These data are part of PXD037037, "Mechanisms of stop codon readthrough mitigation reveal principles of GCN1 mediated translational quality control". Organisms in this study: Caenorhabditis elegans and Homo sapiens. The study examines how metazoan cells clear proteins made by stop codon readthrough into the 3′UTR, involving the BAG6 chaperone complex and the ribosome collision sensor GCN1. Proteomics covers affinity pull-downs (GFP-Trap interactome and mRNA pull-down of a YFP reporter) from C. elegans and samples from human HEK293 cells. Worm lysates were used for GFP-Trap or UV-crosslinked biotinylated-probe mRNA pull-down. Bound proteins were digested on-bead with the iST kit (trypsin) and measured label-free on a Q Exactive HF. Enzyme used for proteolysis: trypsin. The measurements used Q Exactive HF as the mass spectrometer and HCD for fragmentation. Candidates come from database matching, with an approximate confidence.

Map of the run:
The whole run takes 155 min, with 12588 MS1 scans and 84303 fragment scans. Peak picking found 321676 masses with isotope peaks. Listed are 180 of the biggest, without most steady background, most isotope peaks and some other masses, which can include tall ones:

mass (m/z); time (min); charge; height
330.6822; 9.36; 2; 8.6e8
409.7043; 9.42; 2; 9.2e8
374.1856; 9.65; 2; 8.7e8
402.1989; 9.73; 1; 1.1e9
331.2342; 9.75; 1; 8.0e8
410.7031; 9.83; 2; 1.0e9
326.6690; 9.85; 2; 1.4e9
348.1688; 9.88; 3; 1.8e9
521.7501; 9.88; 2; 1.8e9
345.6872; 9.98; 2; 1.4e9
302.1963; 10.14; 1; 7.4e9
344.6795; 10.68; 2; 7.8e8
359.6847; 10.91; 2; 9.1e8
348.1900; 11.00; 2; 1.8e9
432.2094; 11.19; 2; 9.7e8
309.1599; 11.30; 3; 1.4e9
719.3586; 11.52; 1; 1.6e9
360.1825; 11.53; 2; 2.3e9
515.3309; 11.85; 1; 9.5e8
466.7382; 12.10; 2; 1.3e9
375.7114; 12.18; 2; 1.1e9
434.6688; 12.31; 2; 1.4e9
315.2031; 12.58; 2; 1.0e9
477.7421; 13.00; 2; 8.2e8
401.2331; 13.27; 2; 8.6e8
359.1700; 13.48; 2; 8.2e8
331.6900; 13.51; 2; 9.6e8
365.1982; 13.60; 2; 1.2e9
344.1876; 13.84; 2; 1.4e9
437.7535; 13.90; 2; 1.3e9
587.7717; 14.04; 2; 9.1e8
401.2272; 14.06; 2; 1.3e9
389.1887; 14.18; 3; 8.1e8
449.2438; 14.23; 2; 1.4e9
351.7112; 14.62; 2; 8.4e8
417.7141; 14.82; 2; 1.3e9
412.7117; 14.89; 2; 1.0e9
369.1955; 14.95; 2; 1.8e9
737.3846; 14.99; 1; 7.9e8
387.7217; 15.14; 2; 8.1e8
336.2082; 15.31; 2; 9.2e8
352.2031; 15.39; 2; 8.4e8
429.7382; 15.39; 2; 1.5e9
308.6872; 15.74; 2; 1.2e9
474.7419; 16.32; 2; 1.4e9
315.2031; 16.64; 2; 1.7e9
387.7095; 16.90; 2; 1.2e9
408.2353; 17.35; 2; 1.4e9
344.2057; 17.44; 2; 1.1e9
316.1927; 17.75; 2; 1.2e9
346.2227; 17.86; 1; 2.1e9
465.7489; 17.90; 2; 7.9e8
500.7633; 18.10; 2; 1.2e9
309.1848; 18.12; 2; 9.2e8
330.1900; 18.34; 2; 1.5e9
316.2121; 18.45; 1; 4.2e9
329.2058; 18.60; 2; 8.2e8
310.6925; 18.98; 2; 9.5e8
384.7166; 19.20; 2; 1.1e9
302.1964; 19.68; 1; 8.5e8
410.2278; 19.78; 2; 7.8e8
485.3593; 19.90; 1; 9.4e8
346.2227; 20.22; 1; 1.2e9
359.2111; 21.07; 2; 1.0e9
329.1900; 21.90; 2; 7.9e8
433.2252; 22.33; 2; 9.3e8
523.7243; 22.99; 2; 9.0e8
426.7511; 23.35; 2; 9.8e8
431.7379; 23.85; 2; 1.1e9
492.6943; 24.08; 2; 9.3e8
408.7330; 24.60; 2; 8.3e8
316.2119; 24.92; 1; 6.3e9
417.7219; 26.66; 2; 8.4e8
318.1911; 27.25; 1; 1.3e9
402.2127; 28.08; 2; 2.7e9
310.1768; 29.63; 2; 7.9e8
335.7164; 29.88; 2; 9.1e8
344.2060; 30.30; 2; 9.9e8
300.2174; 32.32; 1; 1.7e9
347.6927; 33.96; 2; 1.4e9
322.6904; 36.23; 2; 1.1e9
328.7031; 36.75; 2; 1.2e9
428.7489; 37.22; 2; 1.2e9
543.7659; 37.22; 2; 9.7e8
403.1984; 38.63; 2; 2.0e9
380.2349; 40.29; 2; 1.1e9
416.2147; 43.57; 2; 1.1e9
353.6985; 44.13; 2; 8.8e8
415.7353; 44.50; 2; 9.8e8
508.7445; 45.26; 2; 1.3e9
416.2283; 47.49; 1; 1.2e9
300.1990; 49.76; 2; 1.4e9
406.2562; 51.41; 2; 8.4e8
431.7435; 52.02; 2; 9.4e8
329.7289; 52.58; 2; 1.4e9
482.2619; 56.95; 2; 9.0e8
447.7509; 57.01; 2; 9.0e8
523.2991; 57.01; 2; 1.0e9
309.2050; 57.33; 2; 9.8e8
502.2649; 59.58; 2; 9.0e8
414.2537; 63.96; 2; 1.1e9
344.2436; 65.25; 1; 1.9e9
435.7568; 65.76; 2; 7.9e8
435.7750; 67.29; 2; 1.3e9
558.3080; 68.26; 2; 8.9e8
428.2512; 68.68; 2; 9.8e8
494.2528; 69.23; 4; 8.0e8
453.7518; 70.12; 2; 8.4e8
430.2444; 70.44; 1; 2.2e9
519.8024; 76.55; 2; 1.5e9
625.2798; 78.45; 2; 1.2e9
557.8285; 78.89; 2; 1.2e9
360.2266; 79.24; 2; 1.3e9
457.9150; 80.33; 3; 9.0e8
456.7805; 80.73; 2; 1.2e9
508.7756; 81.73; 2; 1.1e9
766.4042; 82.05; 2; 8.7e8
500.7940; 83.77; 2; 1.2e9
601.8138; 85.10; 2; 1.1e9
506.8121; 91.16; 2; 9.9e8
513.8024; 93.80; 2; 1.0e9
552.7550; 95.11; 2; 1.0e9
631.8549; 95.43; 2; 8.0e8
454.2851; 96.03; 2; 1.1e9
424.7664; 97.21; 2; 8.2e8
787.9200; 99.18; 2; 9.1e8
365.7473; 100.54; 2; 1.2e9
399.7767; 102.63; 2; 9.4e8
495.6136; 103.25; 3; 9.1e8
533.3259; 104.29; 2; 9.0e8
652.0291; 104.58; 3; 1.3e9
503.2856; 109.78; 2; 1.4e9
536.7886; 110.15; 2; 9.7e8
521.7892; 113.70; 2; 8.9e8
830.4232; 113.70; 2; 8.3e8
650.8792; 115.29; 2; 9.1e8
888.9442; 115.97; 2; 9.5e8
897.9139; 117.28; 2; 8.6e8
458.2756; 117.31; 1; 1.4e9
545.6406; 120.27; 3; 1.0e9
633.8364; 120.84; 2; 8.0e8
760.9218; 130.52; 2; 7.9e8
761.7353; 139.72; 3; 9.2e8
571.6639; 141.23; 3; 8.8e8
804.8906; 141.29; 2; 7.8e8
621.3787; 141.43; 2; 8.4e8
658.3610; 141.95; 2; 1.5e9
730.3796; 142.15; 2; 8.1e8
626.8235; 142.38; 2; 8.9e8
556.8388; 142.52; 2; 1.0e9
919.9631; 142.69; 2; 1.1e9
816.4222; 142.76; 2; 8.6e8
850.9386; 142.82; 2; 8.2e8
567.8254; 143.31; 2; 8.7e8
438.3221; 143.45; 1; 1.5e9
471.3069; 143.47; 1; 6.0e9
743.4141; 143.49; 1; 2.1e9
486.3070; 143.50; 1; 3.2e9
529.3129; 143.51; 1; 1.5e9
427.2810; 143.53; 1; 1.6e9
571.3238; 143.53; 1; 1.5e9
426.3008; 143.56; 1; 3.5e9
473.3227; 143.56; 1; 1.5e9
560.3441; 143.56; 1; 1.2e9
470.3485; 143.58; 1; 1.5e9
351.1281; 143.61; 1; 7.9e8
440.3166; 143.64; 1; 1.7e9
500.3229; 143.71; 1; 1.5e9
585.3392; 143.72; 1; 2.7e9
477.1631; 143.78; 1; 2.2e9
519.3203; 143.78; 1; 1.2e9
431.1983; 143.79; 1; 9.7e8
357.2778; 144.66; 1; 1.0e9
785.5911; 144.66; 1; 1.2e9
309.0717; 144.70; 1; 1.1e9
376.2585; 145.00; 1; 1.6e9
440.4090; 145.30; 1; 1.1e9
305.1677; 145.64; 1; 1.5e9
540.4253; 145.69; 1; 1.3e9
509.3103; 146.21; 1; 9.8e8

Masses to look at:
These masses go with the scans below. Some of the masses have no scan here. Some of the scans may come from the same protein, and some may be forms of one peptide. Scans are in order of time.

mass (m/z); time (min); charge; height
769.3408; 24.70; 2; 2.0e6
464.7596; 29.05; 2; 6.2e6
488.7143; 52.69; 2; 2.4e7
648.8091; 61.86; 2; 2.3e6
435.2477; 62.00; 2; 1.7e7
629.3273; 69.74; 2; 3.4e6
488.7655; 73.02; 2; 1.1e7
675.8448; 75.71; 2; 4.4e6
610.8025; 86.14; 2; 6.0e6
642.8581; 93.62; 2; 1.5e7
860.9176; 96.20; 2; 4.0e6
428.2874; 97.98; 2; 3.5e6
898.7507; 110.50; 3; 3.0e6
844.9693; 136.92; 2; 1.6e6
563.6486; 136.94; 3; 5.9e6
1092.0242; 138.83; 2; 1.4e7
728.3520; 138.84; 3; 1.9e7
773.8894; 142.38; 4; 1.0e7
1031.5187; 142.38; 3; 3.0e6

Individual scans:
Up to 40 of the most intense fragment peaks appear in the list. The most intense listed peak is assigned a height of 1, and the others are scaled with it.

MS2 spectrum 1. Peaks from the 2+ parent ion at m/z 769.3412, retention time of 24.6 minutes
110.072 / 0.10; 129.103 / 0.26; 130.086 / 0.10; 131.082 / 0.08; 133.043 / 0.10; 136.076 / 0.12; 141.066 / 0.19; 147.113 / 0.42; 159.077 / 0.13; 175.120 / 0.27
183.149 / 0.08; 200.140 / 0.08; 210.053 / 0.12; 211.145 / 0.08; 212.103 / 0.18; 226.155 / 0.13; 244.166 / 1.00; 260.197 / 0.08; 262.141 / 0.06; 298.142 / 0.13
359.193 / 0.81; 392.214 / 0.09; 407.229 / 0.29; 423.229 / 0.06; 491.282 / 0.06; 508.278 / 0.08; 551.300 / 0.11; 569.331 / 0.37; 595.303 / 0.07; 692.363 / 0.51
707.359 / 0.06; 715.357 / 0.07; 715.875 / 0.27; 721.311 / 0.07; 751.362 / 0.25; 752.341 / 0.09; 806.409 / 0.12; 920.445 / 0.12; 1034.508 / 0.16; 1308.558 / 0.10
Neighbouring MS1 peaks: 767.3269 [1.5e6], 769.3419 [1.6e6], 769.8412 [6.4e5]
Putative IDs:
#1 GTAGGC[Carbamidomethyl]NNNPSTYPK - 99%
Peaks accounted for:
110.072 / 0.10 (?); 129.103 / 0.26 (y1-18); 130.086 / 0.10 (y1-17); 131.082 / 0.08 (a2); 133.043 / 0.10 (Imm-C(cam)); 136.076 / 0.12 (Imm-Y); 141.066 / 0.19 (b2-18); 147.113 / 0.42 (y1); 159.077 / 0.13 (b2); 175.120 / 0.27 (?)
183.149 / 0.08 (?); 200.140 / 0.08 (?); 210.053 / 0.12 (?); 211.145 / 0.08 (?); 212.103 / 0.18 (b3-18); 226.155 / 0.13 (y2-18); 244.166 / 1.00 (y2); 260.197 / 0.08 (?); 262.141 / 0.06 (?); 298.142 / 0.13 (?)
359.193 / 0.81 (?); 392.214 / 0.09 (?); 407.229 / 0.29 (y3); 423.229 / 0.06 (?); 491.282 / 0.06 (?); 508.278 / 0.08 (y4); 551.300 / 0.11 (?); 569.331 / 0.37 (?); 595.303 / 0.07 (?); 692.363 / 0.51 (y6)
707.359 / 0.06 (?); 715.357 / 0.07 (?); 715.875 / 0.27 (?); 721.311 / 0.07 (?); 751.362 / 0.25 (?); 752.341 / 0.09 (?); 806.409 / 0.12 (y7); 920.445 / 0.12 (y8); 1034.508 / 0.16 (?); 1308.558 / 0.10 (y12)

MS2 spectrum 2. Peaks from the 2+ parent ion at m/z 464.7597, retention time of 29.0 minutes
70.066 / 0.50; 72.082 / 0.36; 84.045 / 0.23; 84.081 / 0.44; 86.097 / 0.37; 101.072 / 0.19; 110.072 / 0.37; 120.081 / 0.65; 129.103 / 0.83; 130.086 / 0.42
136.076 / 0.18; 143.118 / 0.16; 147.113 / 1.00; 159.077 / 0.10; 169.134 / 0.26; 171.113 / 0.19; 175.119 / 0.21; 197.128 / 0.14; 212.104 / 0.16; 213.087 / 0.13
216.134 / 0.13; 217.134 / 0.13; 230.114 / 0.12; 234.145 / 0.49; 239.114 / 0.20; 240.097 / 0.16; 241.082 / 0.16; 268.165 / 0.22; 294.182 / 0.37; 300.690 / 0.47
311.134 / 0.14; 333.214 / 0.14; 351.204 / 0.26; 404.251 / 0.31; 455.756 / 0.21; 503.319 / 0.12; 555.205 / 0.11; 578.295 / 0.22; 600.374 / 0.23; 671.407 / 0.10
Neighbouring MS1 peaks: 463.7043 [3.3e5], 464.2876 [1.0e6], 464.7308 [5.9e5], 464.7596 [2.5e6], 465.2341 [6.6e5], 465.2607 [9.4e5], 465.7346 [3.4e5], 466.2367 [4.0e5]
Putative IDs:
#1 QEAPVAVSK - 99%
Peaks accounted for:
70.066 / 0.50 (Imm-P); 72.082 / 0.36 (Imm-V); 84.045 / 0.23 (Imm-E-18); 84.081 / 0.44 (Imm-K-17); 86.097 / 0.37 (?); 101.072 / 0.19 (a1); 110.072 / 0.37 (?); 120.081 / 0.65 (?); 129.103 / 0.83 (y1-18); 130.086 / 0.42 (y1-17)
136.076 / 0.18 (?); 143.118 / 0.16 (internal VA-28); 147.113 / 1.00 (y1); 159.077 / 0.10 (?); 169.134 / 0.26 (internal PV-28); 171.113 / 0.19 (internal VA); 175.119 / 0.21 (?); 197.128 / 0.14 (internal PV); 212.104 / 0.16 (?); 213.087 / 0.13 (?)
216.134 / 0.13 (y2-18); 217.134 / 0.13 (?); 230.114 / 0.12 (a2); 234.145 / 0.49 (y2); 239.114 / 0.20 (?); 240.097 / 0.16 (b2-18); 241.082 / 0.16 (b2-17); 268.165 / 0.22 (internal APV); 294.182 / 0.37 (?); 300.690 / 0.47 (y6^2+)
311.134 / 0.14 (b3-18); 333.214 / 0.14 (y3); 351.204 / 0.26 (?); 404.251 / 0.31 (y4); 455.756 / 0.21 (p-18^2+); 503.319 / 0.12 (y5); 555.205 / 0.11 (?); 578.295 / 0.22 (b6-18); 600.374 / 0.23 (y6); 671.407 / 0.10 (y7)

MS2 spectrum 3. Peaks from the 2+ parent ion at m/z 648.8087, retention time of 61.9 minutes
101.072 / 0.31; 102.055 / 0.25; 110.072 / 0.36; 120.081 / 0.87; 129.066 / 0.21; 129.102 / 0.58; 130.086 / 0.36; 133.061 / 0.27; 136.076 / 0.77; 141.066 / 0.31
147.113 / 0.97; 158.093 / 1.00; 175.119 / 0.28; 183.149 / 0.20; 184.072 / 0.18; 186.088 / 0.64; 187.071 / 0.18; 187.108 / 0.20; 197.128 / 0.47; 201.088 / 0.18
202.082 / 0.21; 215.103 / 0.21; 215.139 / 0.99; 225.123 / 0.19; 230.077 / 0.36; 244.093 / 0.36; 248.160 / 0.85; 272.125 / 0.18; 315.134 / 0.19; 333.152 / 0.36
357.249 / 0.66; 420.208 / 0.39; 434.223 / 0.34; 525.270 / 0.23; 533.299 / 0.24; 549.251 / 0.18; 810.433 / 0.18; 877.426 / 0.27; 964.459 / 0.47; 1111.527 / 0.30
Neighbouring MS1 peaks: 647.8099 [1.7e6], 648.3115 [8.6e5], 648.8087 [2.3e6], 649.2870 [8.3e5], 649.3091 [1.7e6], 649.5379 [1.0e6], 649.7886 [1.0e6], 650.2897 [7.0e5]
Putative IDs:
#1 NAFSSQLESADK - 99%
Peaks accounted for:
101.072 / 0.31 (Imm-Q); 102.055 / 0.25 (Imm-E); 110.072 / 0.36 (?); 120.081 / 0.87 (Imm-F); 129.066 / 0.21 (?); 129.102 / 0.58 (y1-18); 130.086 / 0.36 (y1-17); 133.061 / 0.27 (?); 136.076 / 0.77 (?); 141.066 / 0.31 (?)
147.113 / 0.97 (y1); 158.093 / 1.00 (a2); 175.119 / 0.28 (?); 183.149 / 0.20 (?); 184.072 / 0.18 (?); 186.088 / 0.64 (b2); 187.071 / 0.18 (?); 187.108 / 0.20 (?); 197.128 / 0.47 (?); 201.088 / 0.18 (?)
202.082 / 0.21 (?); 215.103 / 0.21 (?); 215.139 / 0.99 (?); 225.123 / 0.19 (?); 230.077 / 0.36 (?); 244.093 / 0.36 (?); 248.160 / 0.85 (?); 272.125 / 0.18 (?); 315.134 / 0.19 (?); 333.152 / 0.36 (b3)
357.249 / 0.66 (?); 420.208 / 0.39 (y4); 434.223 / 0.34 (?); 525.270 / 0.23 (?); 533.299 / 0.24 (?); 549.251 / 0.18 (y5); 810.433 / 0.18 (?); 877.426 / 0.27 (y8); 964.459 / 0.47 (y9); 1111.527 / 0.30 (y10)

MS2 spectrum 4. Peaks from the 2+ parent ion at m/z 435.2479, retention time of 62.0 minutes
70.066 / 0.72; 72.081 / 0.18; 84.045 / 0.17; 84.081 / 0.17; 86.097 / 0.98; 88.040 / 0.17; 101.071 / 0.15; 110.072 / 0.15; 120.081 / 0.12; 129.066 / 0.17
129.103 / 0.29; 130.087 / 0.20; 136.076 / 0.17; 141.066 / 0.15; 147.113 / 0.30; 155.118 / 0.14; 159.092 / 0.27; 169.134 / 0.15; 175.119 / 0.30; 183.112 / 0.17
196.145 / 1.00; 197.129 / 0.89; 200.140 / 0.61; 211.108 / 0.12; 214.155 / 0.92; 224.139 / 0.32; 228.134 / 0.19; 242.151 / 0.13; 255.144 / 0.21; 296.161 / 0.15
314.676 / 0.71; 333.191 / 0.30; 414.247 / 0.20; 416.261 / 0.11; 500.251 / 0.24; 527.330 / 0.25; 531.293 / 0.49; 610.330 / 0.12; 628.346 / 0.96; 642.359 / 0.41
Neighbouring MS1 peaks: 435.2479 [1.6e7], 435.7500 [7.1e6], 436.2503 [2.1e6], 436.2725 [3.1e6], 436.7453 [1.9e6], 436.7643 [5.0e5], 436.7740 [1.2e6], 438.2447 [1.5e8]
Putative IDs:
#1 NLDLAAPR - 90%
#2 QLPPTWK - 5%
Fragments explained for the leading candidate:
70.066 / 0.72 (Imm-P); 72.081 / 0.18 (?); 84.045 / 0.17 (?); 84.081 / 0.17 (?); 86.097 / 0.98 (Imm-L/I); 88.040 / 0.17 (Imm-D); 101.071 / 0.15 (?); 110.072 / 0.15 (?); 120.081 / 0.12 (?); 129.066 / 0.17 (?)
129.103 / 0.29 (?); 130.087 / 0.20 (?); 136.076 / 0.17 (?); 141.066 / 0.15 (?); 147.113 / 0.30 (?); 155.118 / 0.14 (?); 159.092 / 0.27 (?); 169.134 / 0.15 (?); 175.119 / 0.30 (y1); 183.112 / 0.17 (?)
196.145 / 1.00 (?); 197.129 / 0.89 (?); 200.140 / 0.61 (a2); 211.108 / 0.12 (b2-17); 214.155 / 0.92 (?); 224.139 / 0.32 (?); 228.134 / 0.19 (b2); 242.151 / 0.13 (?); 255.144 / 0.21 (y2-17); 296.161 / 0.15 (?)
314.676 / 0.71 (?); 333.191 / 0.30 (?); 414.247 / 0.20 (y4); 416.261 / 0.11 (?); 500.251 / 0.24 (?); 527.330 / 0.25 (y5); 531.293 / 0.49 (?); 610.330 / 0.12 (?); 628.346 / 0.96 (?); 642.359 / 0.41 (y6)

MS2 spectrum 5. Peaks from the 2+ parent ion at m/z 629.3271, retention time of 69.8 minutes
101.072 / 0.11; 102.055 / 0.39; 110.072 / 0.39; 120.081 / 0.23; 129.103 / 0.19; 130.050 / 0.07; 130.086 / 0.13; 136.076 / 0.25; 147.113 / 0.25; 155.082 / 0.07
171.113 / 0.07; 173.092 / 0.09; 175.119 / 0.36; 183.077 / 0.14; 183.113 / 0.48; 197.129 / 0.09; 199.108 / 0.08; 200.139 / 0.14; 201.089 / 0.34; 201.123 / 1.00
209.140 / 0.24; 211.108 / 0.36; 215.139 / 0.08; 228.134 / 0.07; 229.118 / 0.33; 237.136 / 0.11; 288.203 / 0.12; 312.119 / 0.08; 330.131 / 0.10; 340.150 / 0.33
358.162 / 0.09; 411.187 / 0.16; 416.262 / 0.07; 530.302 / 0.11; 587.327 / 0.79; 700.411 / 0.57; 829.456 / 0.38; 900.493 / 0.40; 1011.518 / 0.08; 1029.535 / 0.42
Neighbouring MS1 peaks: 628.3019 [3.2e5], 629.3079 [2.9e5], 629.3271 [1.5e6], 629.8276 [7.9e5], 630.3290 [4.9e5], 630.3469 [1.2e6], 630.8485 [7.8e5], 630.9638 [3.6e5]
Putative IDs:
#1 EVEAELGNQLR - 99%
Peaks accounted for:
101.072 / 0.11 (Imm-Q); 102.055 / 0.39 (a1); 110.072 / 0.39 (?); 120.081 / 0.23 (?); 129.103 / 0.19 (?); 130.050 / 0.07 (?); 130.086 / 0.13 (?); 136.076 / 0.25 (?); 147.113 / 0.25 (?); 155.082 / 0.07 (?)
171.113 / 0.07 (internal LG); 173.092 / 0.09 (internal EA-28); 175.119 / 0.36 (y1); 183.077 / 0.14 (internal EA-18); 183.113 / 0.48 (?); 197.129 / 0.09 (?); 199.108 / 0.08 (?); 200.139 / 0.14 (?); 201.089 / 0.34 (internal EA); 201.123 / 1.00 (a2)
209.140 / 0.24 (?); 211.108 / 0.36 (b2-18); 215.139 / 0.08 (?); 228.134 / 0.07 (?); 229.118 / 0.33 (b2); 237.136 / 0.11 (?); 288.203 / 0.12 (y2); 312.119 / 0.08 (internal EAE-18); 330.131 / 0.10 (internal EAE); 340.150 / 0.33 (b3-18)
358.162 / 0.09 (b3); 411.187 / 0.16 (b4-18); 416.262 / 0.07 (y3); 530.302 / 0.11 (y4); 587.327 / 0.79 (y5); 700.411 / 0.57 (y6); 829.456 / 0.38 (y7); 900.493 / 0.40 (y8); 1011.518 / 0.08 (y9-18); 1029.535 / 0.42 (y9)

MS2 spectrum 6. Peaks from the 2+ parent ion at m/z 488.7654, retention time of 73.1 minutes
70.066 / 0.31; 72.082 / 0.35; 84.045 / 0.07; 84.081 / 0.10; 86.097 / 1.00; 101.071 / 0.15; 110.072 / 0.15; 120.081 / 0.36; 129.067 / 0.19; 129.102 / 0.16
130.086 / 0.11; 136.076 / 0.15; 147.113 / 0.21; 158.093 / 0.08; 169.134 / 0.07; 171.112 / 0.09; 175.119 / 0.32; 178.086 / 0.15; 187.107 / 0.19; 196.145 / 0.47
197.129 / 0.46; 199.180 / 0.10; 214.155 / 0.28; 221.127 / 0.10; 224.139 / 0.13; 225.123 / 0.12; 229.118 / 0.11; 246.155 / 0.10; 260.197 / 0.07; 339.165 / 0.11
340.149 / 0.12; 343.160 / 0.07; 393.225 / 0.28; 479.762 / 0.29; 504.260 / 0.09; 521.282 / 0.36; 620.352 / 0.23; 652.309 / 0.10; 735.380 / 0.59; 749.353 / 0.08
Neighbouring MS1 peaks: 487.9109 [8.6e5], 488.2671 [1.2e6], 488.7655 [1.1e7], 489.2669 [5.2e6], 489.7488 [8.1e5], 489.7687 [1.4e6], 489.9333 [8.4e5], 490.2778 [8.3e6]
Putative IDs:
#1 QIDVQFAR - 99%
Peaks accounted for:
70.066 / 0.31 (?); 72.082 / 0.35 (Imm-V); 84.045 / 0.07 (Imm-Q-17); 84.081 / 0.10 (?); 86.097 / 1.00 (Imm-L/I); 101.071 / 0.15 (a1); 110.072 / 0.15 (?); 120.081 / 0.36 (Imm-F); 129.067 / 0.19 (?); 129.102 / 0.16 (?)
130.086 / 0.11 (?); 136.076 / 0.15 (?); 147.113 / 0.21 (?); 158.093 / 0.08 (y1-17); 169.134 / 0.07 (?); 171.112 / 0.09 (?); 175.119 / 0.32 (y1); 178.086 / 0.15 (?); 187.107 / 0.19 (?); 196.145 / 0.47 (?)
197.129 / 0.46 (?); 199.180 / 0.10 (?); 214.155 / 0.28 (a2); 221.127 / 0.10 (?); 224.139 / 0.13 (b2-18); 225.123 / 0.12 (b2-17); 229.118 / 0.11 (internal ID); 246.155 / 0.10 (y2); 260.197 / 0.07 (?); 339.165 / 0.11 (b3-18)
340.149 / 0.12 (b3-17); 343.160 / 0.07 (internal DVQ); 393.225 / 0.28 (y3); 479.762 / 0.29 (p-18^2+); 504.260 / 0.09 (y4-17); 521.282 / 0.36 (y4); 620.352 / 0.23 (y5); 652.309 / 0.10 (?); 735.380 / 0.59 (y6); 749.353 / 0.08 (?)

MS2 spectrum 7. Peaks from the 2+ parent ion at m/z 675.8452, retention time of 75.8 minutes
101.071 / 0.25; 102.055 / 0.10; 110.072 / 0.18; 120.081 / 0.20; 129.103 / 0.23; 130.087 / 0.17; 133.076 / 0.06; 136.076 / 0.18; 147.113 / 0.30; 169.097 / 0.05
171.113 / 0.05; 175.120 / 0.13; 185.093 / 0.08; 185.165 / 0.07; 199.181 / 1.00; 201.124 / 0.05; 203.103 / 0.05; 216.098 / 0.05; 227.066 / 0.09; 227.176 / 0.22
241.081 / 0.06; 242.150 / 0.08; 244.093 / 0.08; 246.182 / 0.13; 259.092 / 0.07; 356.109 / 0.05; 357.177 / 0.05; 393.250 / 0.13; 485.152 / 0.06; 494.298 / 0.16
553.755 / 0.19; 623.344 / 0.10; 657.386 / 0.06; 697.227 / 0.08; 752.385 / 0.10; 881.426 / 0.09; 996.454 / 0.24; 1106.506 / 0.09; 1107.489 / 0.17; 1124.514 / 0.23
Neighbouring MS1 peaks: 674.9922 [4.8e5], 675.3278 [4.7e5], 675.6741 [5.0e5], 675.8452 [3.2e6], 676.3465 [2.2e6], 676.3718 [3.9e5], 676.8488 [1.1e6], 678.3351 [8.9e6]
Putative IDs:
#1 IIQDEEETFVK - 99%
Peaks accounted for:
101.071 / 0.25 (Imm-Q); 102.055 / 0.10 (Imm-E); 110.072 / 0.18 (?); 120.081 / 0.20 (Imm-F); 129.103 / 0.23 (y1-18); 130.087 / 0.17 (y1-17); 133.076 / 0.06 (?); 136.076 / 0.18 (?); 147.113 / 0.30 (y1); 169.097 / 0.05 (?)
171.113 / 0.05 (?); 175.120 / 0.13 (?); 185.093 / 0.08 (?); 185.165 / 0.07 (?); 199.181 / 1.00 (a2); 201.124 / 0.05 (?); 203.103 / 0.05 (?); 216.098 / 0.05 (internal QD-28); 227.066 / 0.09 (?); 227.176 / 0.22 (b2)
241.081 / 0.06 (internal EE-18); 242.150 / 0.08 (internal IQ); 244.093 / 0.08 (internal QD); 246.182 / 0.13 (y2); 259.092 / 0.07 (internal EE); 356.109 / 0.05 (?); 357.177 / 0.05 (internal IQD); 393.250 / 0.13 (y3); 485.152 / 0.06 (?); 494.298 / 0.16 (y4)
553.755 / 0.19 (y9-18^2+); 623.344 / 0.10 (y5); 657.386 / 0.06 (?); 697.227 / 0.08 (?); 752.385 / 0.10 (y6); 881.426 / 0.09 (y7); 996.454 / 0.24 (y8); 1106.506 / 0.09 (y9-18); 1107.489 / 0.17 (y9-17); 1124.514 / 0.23 (y9)

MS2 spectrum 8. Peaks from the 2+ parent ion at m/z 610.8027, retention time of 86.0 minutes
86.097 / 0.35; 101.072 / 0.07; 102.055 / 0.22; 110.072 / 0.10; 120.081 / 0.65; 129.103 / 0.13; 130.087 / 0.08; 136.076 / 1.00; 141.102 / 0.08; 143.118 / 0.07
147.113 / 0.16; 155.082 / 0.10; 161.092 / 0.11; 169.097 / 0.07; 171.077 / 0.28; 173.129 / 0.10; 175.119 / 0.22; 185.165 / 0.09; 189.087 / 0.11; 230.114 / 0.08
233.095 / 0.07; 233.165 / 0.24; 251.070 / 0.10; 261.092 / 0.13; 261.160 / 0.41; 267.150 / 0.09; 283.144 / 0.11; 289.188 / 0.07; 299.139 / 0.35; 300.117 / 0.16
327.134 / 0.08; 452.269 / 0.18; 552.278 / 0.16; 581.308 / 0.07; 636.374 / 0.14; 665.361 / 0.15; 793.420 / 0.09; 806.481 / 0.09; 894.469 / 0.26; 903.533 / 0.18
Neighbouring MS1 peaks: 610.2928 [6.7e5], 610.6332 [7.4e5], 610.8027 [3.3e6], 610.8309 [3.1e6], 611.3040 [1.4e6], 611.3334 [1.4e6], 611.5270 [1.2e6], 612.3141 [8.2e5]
Putative IDs:
#1 YYTQITFER - 99%
Peaks accounted for:
86.097 / 0.35 (Imm-L/I); 101.072 / 0.07 (Imm-Q); 102.055 / 0.22 (Imm-E); 110.072 / 0.10 (?); 120.081 / 0.65 (Imm-F); 129.103 / 0.13 (?); 130.087 / 0.08 (?); 136.076 / 1.00 (Imm-Y); 141.102 / 0.08 (?); 143.118 / 0.07 (?)
147.113 / 0.16 (?); 155.082 / 0.10 (?); 161.092 / 0.11 (?); 169.097 / 0.07 (?); 171.077 / 0.28 (?); 173.129 / 0.10 (?); 175.119 / 0.22 (y1); 185.165 / 0.09 (?); 189.087 / 0.11 (?); 230.114 / 0.08 (internal TQ)
233.095 / 0.07 (?); 233.165 / 0.24 (?); 251.070 / 0.10 (?); 261.092 / 0.13 (?); 261.160 / 0.41 (?); 267.150 / 0.09 (?); 283.144 / 0.11 (?); 289.188 / 0.07 (?); 299.139 / 0.35 (a2); 300.117 / 0.16 (?)
327.134 / 0.08 (b2); 452.269 / 0.18 (?); 552.278 / 0.16 (y4); 581.308 / 0.07 (?); 636.374 / 0.14 (?); 665.361 / 0.15 (y5); 793.420 / 0.09 (y6); 806.481 / 0.09 (?); 894.469 / 0.26 (y7); 903.533 / 0.18 (?)

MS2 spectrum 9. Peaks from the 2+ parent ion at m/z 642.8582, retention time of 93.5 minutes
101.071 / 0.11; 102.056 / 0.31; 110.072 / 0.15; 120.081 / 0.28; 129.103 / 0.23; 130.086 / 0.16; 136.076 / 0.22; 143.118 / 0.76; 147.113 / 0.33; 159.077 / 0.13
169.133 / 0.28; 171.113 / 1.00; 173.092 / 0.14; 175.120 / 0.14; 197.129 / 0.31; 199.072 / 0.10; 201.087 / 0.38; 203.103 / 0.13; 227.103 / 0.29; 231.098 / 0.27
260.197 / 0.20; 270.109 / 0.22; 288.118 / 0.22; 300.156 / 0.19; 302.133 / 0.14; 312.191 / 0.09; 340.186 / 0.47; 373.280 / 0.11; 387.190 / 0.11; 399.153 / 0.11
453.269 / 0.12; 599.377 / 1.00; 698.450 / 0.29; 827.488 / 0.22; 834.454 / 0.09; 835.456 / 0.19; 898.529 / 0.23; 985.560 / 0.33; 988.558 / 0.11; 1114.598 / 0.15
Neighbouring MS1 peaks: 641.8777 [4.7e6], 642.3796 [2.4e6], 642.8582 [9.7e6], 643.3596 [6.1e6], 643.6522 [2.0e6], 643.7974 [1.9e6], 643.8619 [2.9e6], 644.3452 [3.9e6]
Putative IDs:
#1 VAESAEVPEIIK - 99%
Peaks accounted for:
101.071 / 0.11 (?); 102.056 / 0.31 (Imm-E); 110.072 / 0.15 (?); 120.081 / 0.28 (?); 129.103 / 0.23 (y1-18); 130.086 / 0.16 (y1-17); 136.076 / 0.22 (?); 143.118 / 0.76 (a2); 147.113 / 0.33 (y1); 159.077 / 0.13 (internal SA)
169.133 / 0.28 (internal VP-28); 171.113 / 1.00 (b2); 173.092 / 0.14 (internal AE-28); 175.120 / 0.14 (?); 197.129 / 0.31 (internal VP); 199.072 / 0.10 (?); 201.087 / 0.38 (internal AE); 203.103 / 0.13 (?); 227.103 / 0.29 (internal PE); 231.098 / 0.27 (?)
260.197 / 0.20 (y2); 270.109 / 0.22 (internal AES-18); 288.118 / 0.22 (internal AES); 300.156 / 0.19 (b3); 302.133 / 0.14 (?); 312.191 / 0.09 (?); 340.186 / 0.47 (internal PEI); 373.280 / 0.11 (y3); 387.190 / 0.11 (b4); 399.153 / 0.11 (?)
453.269 / 0.12 (internal PEII); 599.377 / 1.00 (y5); 698.450 / 0.29 (y6); 827.488 / 0.22 (y7); 834.454 / 0.09 (?); 835.456 / 0.19 (?); 898.529 / 0.23 (y8); 985.560 / 0.33 (y9); 988.558 / 0.11 (?); 1114.598 / 0.15 (y10)

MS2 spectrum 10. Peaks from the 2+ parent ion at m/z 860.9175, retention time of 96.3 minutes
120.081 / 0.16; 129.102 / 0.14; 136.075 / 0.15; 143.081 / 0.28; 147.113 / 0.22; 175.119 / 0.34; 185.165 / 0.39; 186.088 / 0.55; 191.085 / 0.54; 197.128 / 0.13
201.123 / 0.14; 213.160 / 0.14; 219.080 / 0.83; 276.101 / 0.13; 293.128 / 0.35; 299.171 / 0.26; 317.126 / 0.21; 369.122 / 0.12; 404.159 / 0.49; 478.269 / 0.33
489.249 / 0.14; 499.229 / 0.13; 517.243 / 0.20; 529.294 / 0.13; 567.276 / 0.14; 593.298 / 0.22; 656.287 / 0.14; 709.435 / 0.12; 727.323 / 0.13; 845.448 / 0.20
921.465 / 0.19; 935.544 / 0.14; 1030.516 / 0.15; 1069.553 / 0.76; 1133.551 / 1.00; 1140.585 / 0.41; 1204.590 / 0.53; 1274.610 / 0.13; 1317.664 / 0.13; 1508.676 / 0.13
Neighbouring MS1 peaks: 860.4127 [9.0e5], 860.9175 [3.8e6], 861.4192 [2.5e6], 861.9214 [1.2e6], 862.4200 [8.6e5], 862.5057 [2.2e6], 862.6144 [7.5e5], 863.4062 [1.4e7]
Putative IDs:
#1 SMGQIAPDSQIDAM[Oxidation]IK - 99%
Peaks accounted for:
120.081 / 0.16 (?); 129.102 / 0.14 (y1-18); 136.075 / 0.15 (?); 143.081 / 0.28 (?); 147.113 / 0.22 (y1); 175.119 / 0.34 (?); 185.165 / 0.39 (?); 186.088 / 0.55 (internal GQ); 191.085 / 0.54 (a2); 197.128 / 0.13 (?)
201.123 / 0.14 (?); 213.160 / 0.14 (?); 219.080 / 0.83 (b2); 276.101 / 0.13 (b3); 293.128 / 0.35 (?); 299.171 / 0.26 (internal GQI); 317.126 / 0.21 (internal MGQ); 369.122 / 0.12 (?); 404.159 / 0.49 (b4); 478.269 / 0.33 (y4)
489.249 / 0.14 (a5); 499.229 / 0.13 (b5-18); 517.243 / 0.20 (b5); 529.294 / 0.13 (y5-64); 567.276 / 0.14 (y10^2+); 593.298 / 0.22 (y5); 656.287 / 0.14 (internal PDSQID); 709.435 / 0.12 (?); 727.323 / 0.13 (?); 845.448 / 0.20 (?)
921.465 / 0.19 (y8); 935.544 / 0.14 (?); 1030.516 / 0.15 (?); 1069.553 / 0.76 (y10-64); 1133.551 / 1.00 (y10); 1140.585 / 0.41 (y11-64); 1204.590 / 0.53 (y11); 1274.610 / 0.13 (?); 1317.664 / 0.13 (y12); 1508.676 / 0.13 (?)

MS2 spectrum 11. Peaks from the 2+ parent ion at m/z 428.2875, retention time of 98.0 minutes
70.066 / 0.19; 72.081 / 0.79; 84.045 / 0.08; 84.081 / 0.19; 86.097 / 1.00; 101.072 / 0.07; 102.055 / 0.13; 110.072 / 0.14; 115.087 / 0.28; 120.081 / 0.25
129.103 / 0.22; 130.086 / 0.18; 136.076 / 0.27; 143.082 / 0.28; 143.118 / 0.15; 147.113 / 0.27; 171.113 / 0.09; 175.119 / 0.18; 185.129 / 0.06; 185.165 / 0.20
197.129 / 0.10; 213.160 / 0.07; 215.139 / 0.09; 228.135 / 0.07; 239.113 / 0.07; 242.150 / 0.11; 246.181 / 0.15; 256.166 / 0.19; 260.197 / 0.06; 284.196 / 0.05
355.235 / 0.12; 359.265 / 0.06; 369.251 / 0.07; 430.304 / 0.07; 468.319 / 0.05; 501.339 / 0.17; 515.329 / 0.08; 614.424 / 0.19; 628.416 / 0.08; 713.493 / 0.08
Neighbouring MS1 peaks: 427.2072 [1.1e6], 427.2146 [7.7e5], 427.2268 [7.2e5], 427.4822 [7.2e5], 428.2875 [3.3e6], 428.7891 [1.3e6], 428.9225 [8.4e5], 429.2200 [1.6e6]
Putative IDs:
#1 AAVLAALVK - 99%
Peaks accounted for:
70.066 / 0.19 (?); 72.081 / 0.79 (Imm-V); 84.045 / 0.08 (?); 84.081 / 0.19 (Imm-K-17); 86.097 / 1.00 (Imm-L/I); 101.072 / 0.07 (?); 102.055 / 0.13 (?); 110.072 / 0.14 (?); 115.087 / 0.28 (a2); 120.081 / 0.25 (?)
129.103 / 0.22 (y1-18); 130.086 / 0.18 (y1-17); 136.076 / 0.27 (?); 143.082 / 0.28 (b2); 143.118 / 0.15 (internal AV-28); 147.113 / 0.27 (y1); 171.113 / 0.09 (internal AV); 175.119 / 0.18 (?); 185.129 / 0.06 (internal LA); 185.165 / 0.20 (internal VL-28)
197.129 / 0.10 (?); 213.160 / 0.07 (internal VL); 215.139 / 0.09 (?); 228.135 / 0.07 (?); 239.113 / 0.07 (?); 242.150 / 0.11 (b3); 246.181 / 0.15 (y2); 256.166 / 0.19 (internal LAA); 260.197 / 0.06 (?); 284.196 / 0.05 (internal AVL)
355.235 / 0.12 (b4); 359.265 / 0.06 (y3); 369.251 / 0.07 (internal LAAL); 430.304 / 0.07 (y4); 468.319 / 0.05 (?); 501.339 / 0.17 (y5); 515.329 / 0.08 (?); 614.424 / 0.19 (y6); 628.416 / 0.08 (?); 713.493 / 0.08 (y7)

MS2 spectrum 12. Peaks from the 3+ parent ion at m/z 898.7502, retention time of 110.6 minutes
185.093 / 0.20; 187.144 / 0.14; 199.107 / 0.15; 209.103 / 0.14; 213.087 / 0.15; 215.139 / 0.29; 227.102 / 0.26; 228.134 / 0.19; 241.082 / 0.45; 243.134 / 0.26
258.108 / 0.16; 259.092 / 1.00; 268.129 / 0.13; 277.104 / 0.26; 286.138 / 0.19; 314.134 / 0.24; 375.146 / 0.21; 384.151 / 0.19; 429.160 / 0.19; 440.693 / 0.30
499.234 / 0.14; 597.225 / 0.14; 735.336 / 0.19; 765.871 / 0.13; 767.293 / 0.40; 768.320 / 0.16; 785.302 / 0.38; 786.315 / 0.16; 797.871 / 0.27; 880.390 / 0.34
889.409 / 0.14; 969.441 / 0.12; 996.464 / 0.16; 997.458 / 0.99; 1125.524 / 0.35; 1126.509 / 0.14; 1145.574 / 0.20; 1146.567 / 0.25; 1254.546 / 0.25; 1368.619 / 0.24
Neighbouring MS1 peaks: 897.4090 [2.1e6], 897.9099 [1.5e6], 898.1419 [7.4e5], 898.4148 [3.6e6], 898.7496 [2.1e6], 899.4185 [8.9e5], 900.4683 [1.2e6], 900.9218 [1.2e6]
Putative IDs:
#1 HADGSESTLVQENTTTETVTTTLEE at M+1 - 90%
Peaks accounted for:
185.093 / 0.20 (?); 187.144 / 0.14 (internal TL-28); 199.107 / 0.15 (?); 209.103 / 0.14 (b2); 213.087 / 0.15 (?); 215.139 / 0.29 (internal TL); 227.102 / 0.26 (?); 228.134 / 0.19 (internal VQ); 241.082 / 0.45 (?); 243.134 / 0.26 (internal LE)
258.108 / 0.16 (internal QE); 259.092 / 1.00 (y2-18); 268.129 / 0.13 (?); 277.104 / 0.26 (y2); 286.138 / 0.19 (?); 314.134 / 0.24 (?); 375.146 / 0.21 (?); 384.151 / 0.19 (b8-18^2+); 429.160 / 0.19 (?); 440.693 / 0.30 (b9-18^2+)
499.234 / 0.14 (b10^2+); 597.225 / 0.14 (b6); 735.336 / 0.19 (b14^2+); 765.871 / 0.13 (?); 767.293 / 0.40 (b8-18); 768.320 / 0.16 (?); 785.302 / 0.38 (b8); 786.315 / 0.16 (?); 797.871 / 0.27 (?); 880.390 / 0.34 (b9-18)
889.409 / 0.14 (?); 969.441 / 0.12 (?); 996.464 / 0.16 (?); 997.458 / 0.99 (b10); 1125.524 / 0.35 (b11); 1126.509 / 0.14 (?); 1145.574 / 0.20 (?); 1146.567 / 0.25 (?); 1254.546 / 0.25 (b12); 1368.619 / 0.24 (b13)

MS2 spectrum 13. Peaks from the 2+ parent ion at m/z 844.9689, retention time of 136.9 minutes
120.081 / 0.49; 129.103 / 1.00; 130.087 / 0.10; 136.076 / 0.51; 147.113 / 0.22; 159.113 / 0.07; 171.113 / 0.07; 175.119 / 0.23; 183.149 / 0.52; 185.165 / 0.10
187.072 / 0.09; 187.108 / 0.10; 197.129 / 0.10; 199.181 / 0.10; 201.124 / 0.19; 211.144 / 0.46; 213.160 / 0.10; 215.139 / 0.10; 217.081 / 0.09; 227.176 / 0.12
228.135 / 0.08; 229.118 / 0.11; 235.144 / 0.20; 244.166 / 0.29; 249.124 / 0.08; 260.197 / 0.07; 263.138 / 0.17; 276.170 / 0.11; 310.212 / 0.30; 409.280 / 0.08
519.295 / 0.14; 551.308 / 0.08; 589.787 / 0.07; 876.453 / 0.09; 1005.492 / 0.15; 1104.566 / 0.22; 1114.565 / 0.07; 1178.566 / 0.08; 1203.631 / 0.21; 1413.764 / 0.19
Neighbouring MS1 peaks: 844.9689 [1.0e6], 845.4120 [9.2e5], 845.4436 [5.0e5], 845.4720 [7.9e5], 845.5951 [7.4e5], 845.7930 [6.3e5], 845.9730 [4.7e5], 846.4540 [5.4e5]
Putative IDs:
#1 FKPIVVEELDFGAPK - 99%
Peaks accounted for:
120.081 / 0.49 (Imm-F); 129.103 / 1.00 (y1-18); 130.087 / 0.10 (y1-17); 136.076 / 0.51 (?); 147.113 / 0.22 (y1); 159.113 / 0.07 (?); 171.113 / 0.07 (?); 175.119 / 0.23 (?); 183.149 / 0.52 (?); 185.165 / 0.10 (?)
187.072 / 0.09 (?); 187.108 / 0.10 (?); 197.129 / 0.10 (?); 199.181 / 0.10 (?); 201.124 / 0.19 (?); 211.144 / 0.46 (?); 213.160 / 0.10 (?); 215.139 / 0.10 (?); 217.081 / 0.09 (?); 227.176 / 0.12 (?)
228.135 / 0.08 (?); 229.118 / 0.11 (?); 235.144 / 0.20 (?); 244.166 / 0.29 (y2); 249.124 / 0.08 (?); 260.197 / 0.07 (?); 263.138 / 0.17 (?); 276.170 / 0.11 (b2); 310.212 / 0.30 (internal PIV); 409.280 / 0.08 (internal PIVV)
519.295 / 0.14 (y5); 551.308 / 0.08 (?); 589.787 / 0.07 (?); 876.453 / 0.09 (y8); 1005.492 / 0.15 (y9); 1104.566 / 0.22 (y10); 1114.565 / 0.07 (?); 1178.566 / 0.08 (?); 1203.631 / 0.21 (y11); 1413.764 / 0.19 (y13)

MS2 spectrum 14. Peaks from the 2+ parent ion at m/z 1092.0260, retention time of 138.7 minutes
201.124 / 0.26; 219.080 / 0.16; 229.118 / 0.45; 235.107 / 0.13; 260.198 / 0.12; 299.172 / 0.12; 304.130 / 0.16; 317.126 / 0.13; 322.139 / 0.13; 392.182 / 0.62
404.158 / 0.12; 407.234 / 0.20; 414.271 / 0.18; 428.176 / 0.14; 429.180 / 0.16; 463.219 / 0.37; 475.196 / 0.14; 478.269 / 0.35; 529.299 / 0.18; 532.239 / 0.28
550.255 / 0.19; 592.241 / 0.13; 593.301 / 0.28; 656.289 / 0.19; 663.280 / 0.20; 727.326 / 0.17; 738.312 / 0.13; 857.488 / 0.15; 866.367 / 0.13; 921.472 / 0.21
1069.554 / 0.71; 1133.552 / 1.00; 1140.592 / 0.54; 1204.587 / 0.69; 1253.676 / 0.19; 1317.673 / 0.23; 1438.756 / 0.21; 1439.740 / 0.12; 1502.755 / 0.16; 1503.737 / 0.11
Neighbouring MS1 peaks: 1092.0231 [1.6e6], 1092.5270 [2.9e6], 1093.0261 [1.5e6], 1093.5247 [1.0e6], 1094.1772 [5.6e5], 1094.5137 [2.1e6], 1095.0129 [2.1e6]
Compared with scan 10, this peptide measures about 462.22 Da heavier. Shared peaks include scan 10's y4, y5, y8, y10, y11 and y12. Shifted by that mass: that scan's b3 to 738.312 (b7 here), b4 to 866.367 (b8 here).
Putative IDs:
#1 DLYASMGQIAPDSQIDAM[Oxidation]IK - 99%
Peaks accounted for:
201.124 / 0.26 (a2); 219.080 / 0.16 (internal SM); 229.118 / 0.45 (b2); 235.107 / 0.13 (internal YA); 260.198 / 0.12 (y2); 299.172 / 0.12 (internal GQI); 304.130 / 0.16 (internal YAS-18); 317.126 / 0.13 (internal MGQ); 322.139 / 0.13 (internal YAS); 392.182 / 0.62 (b3)
404.158 / 0.12 (internal SMGQ); 407.234 / 0.20 (y3); 414.271 / 0.18 (y4-64); 428.176 / 0.14 (internal PDSQ); 429.180 / 0.16 (?); 463.219 / 0.37 (b4); 475.196 / 0.14 (?); 478.269 / 0.35 (y4); 529.299 / 0.18 (y5-64); 532.239 / 0.28 (b5-18)
550.255 / 0.19 (b5); 592.241 / 0.13 (?); 593.301 / 0.28 (y5); 656.289 / 0.19 (internal PDSQID); 663.280 / 0.20 (b6-18); 727.326 / 0.17 (?); 738.312 / 0.13 (b7); 857.488 / 0.15 (?); 866.367 / 0.13 (b8); 921.472 / 0.21 (y8)
1069.554 / 0.71 (y10-64); 1133.552 / 1.00 (y10); 1140.592 / 0.54 (y11-64); 1204.587 / 0.69 (y11); 1253.676 / 0.19 (y12-64); 1317.673 / 0.23 (y12); 1438.756 / 0.21 (y14-64); 1439.740 / 0.12 (?); 1502.755 / 0.16 (y14); 1503.737 / 0.11 (?)

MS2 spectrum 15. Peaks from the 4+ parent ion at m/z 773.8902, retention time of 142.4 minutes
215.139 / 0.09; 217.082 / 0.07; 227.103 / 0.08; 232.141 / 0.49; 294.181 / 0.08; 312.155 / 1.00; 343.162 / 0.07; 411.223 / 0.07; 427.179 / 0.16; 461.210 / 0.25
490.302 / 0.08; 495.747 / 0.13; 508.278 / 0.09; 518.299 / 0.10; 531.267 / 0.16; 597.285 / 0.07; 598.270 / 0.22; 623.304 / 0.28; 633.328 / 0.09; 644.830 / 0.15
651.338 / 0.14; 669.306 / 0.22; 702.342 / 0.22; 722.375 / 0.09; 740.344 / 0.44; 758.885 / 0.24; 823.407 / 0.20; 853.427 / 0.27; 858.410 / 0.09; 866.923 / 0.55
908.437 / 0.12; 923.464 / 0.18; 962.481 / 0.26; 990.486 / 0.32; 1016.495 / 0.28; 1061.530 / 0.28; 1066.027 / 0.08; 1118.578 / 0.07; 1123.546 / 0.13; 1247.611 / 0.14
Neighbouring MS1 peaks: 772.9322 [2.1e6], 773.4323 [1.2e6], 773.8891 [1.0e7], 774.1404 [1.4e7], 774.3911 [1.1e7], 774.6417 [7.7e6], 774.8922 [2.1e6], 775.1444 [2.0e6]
Putative IDs:
#1 EPIPVDPVDVGELSELDNLAHLAAHGGDGR - 99%
Peaks accounted for:
215.139 / 0.09 (?); 217.082 / 0.07 (internal SE); 227.103 / 0.08 (b2); 232.141 / 0.49 (y2); 294.181 / 0.08 (?); 312.155 / 1.00 (internal PVD); 343.162 / 0.07 (internal LDN); 411.223 / 0.07 (internal VDPV); 427.179 / 0.16 (internal DPVD); 461.210 / 0.25 (y5)
490.302 / 0.08 (?); 495.747 / 0.13 (y10^2+); 508.278 / 0.09 (internal PVDPV); 518.299 / 0.10 (b5-18); 531.267 / 0.16 (y11^2+); 597.285 / 0.07 (internal PVDVGE); 598.270 / 0.22 (y6); 623.304 / 0.28 (internal PVDPVD); 633.328 / 0.09 (b6-18); 644.830 / 0.15 (y13^2+)
651.338 / 0.14 (b6); 669.306 / 0.22 (y7); 702.342 / 0.22 (y14^2+); 722.375 / 0.09 (?); 740.344 / 0.44 (y8); 758.885 / 0.24 (y15^2+); 823.407 / 0.20 (y16^2+); 853.427 / 0.27 (y9); 858.410 / 0.09 (y17-17^2+); 866.923 / 0.55 (y17^2+)
908.437 / 0.12 (?); 923.464 / 0.18 (y18^2+); 962.481 / 0.26 (b9); 990.486 / 0.32 (y10); 1016.495 / 0.28 (y20^2+); 1061.530 / 0.28 (?); 1066.027 / 0.08 (y21^2+); 1118.578 / 0.07 (b11); 1123.546 / 0.13 (y22^2+); 1247.611 / 0.14 (b12)

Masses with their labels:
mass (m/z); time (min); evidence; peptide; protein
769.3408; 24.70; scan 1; GTAGGC[Carbamidomethyl]NNNPSTYPK; clp-4
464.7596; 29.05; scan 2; QEAPVAVSK; clp-4
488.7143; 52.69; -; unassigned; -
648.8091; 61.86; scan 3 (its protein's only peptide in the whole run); NAFSSQLESADK; F11A10.5 (rests on one peptide)
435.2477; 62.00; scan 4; NLDLAAPR; rpn-5
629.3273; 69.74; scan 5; EVEAELGNQLR; tcer-1
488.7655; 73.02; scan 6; QIDVQFAR; clp-4
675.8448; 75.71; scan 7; IIQDEEETFVK; tcer-1
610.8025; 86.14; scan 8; YYTQITFER; rpn-5
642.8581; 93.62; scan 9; VAESAEVPEIIK; arrd-25
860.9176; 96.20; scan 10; SMGQIAPDSQIDAM[Oxidation]IK; mlc-2 (or a close relative)
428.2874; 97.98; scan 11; AAVLAALVK; clp-4
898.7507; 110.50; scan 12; HADGSESTLVQENTTTETVTTTLEE at M+1; arrd-25
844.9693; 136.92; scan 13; FKPIVVEELDFGAPK; clp-4
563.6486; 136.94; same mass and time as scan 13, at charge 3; FKPIVVEELDFGAPK; clp-4
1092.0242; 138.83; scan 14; DLYASMGQIAPDSQIDAM[Oxidation]IK; mlc-2 (or a close relative)
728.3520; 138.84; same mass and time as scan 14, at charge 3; DLYASMGQIAPDSQIDAM[Oxidation]IK; mlc-2 (or a close relative)
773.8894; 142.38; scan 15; EPIPVDPVDVGELSELDNLAHLAAHGGDGR; rpn-5
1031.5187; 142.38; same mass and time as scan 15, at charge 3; EPIPVDPVDVGELSELDNLAHLAAHGGDGR; rpn-5

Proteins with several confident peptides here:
- Scans 1, 2, 6, 11 and 13: 5 peptides of Calpain clp-4 (clp-4, Q8IAA9). These scans cover residues 36-44, 167-181, 413-421, 505-512 and 576-590 of its 716 residues.
- Scans 4, 8 and 15: 3 peptides of PCI domain-containing protein (rpn-5, Q19324). These scans cover residues 6-35, 395-403 and 482-489 of its 490 residues.
- Scans 5 and 7: 2 peptides of WW domain-containing protein (tcer-1, Q95PX7). These scans cover residues 690-700 and 798-808 of its 914 residues.
- Scans 9 and 12: 2 peptides of Arrestin C-terminal-like domain-containing protein (arrd-25, Q17624). These scans cover residues 484-495 and 560-584 of its 584 residues.
- Scans 10 and 14: 2 peptides of Myosin regulatory light chain 2 (mlc-2, P19626). These scans cover residues 51-70 of its 170 residues. Each could also come from a close relative.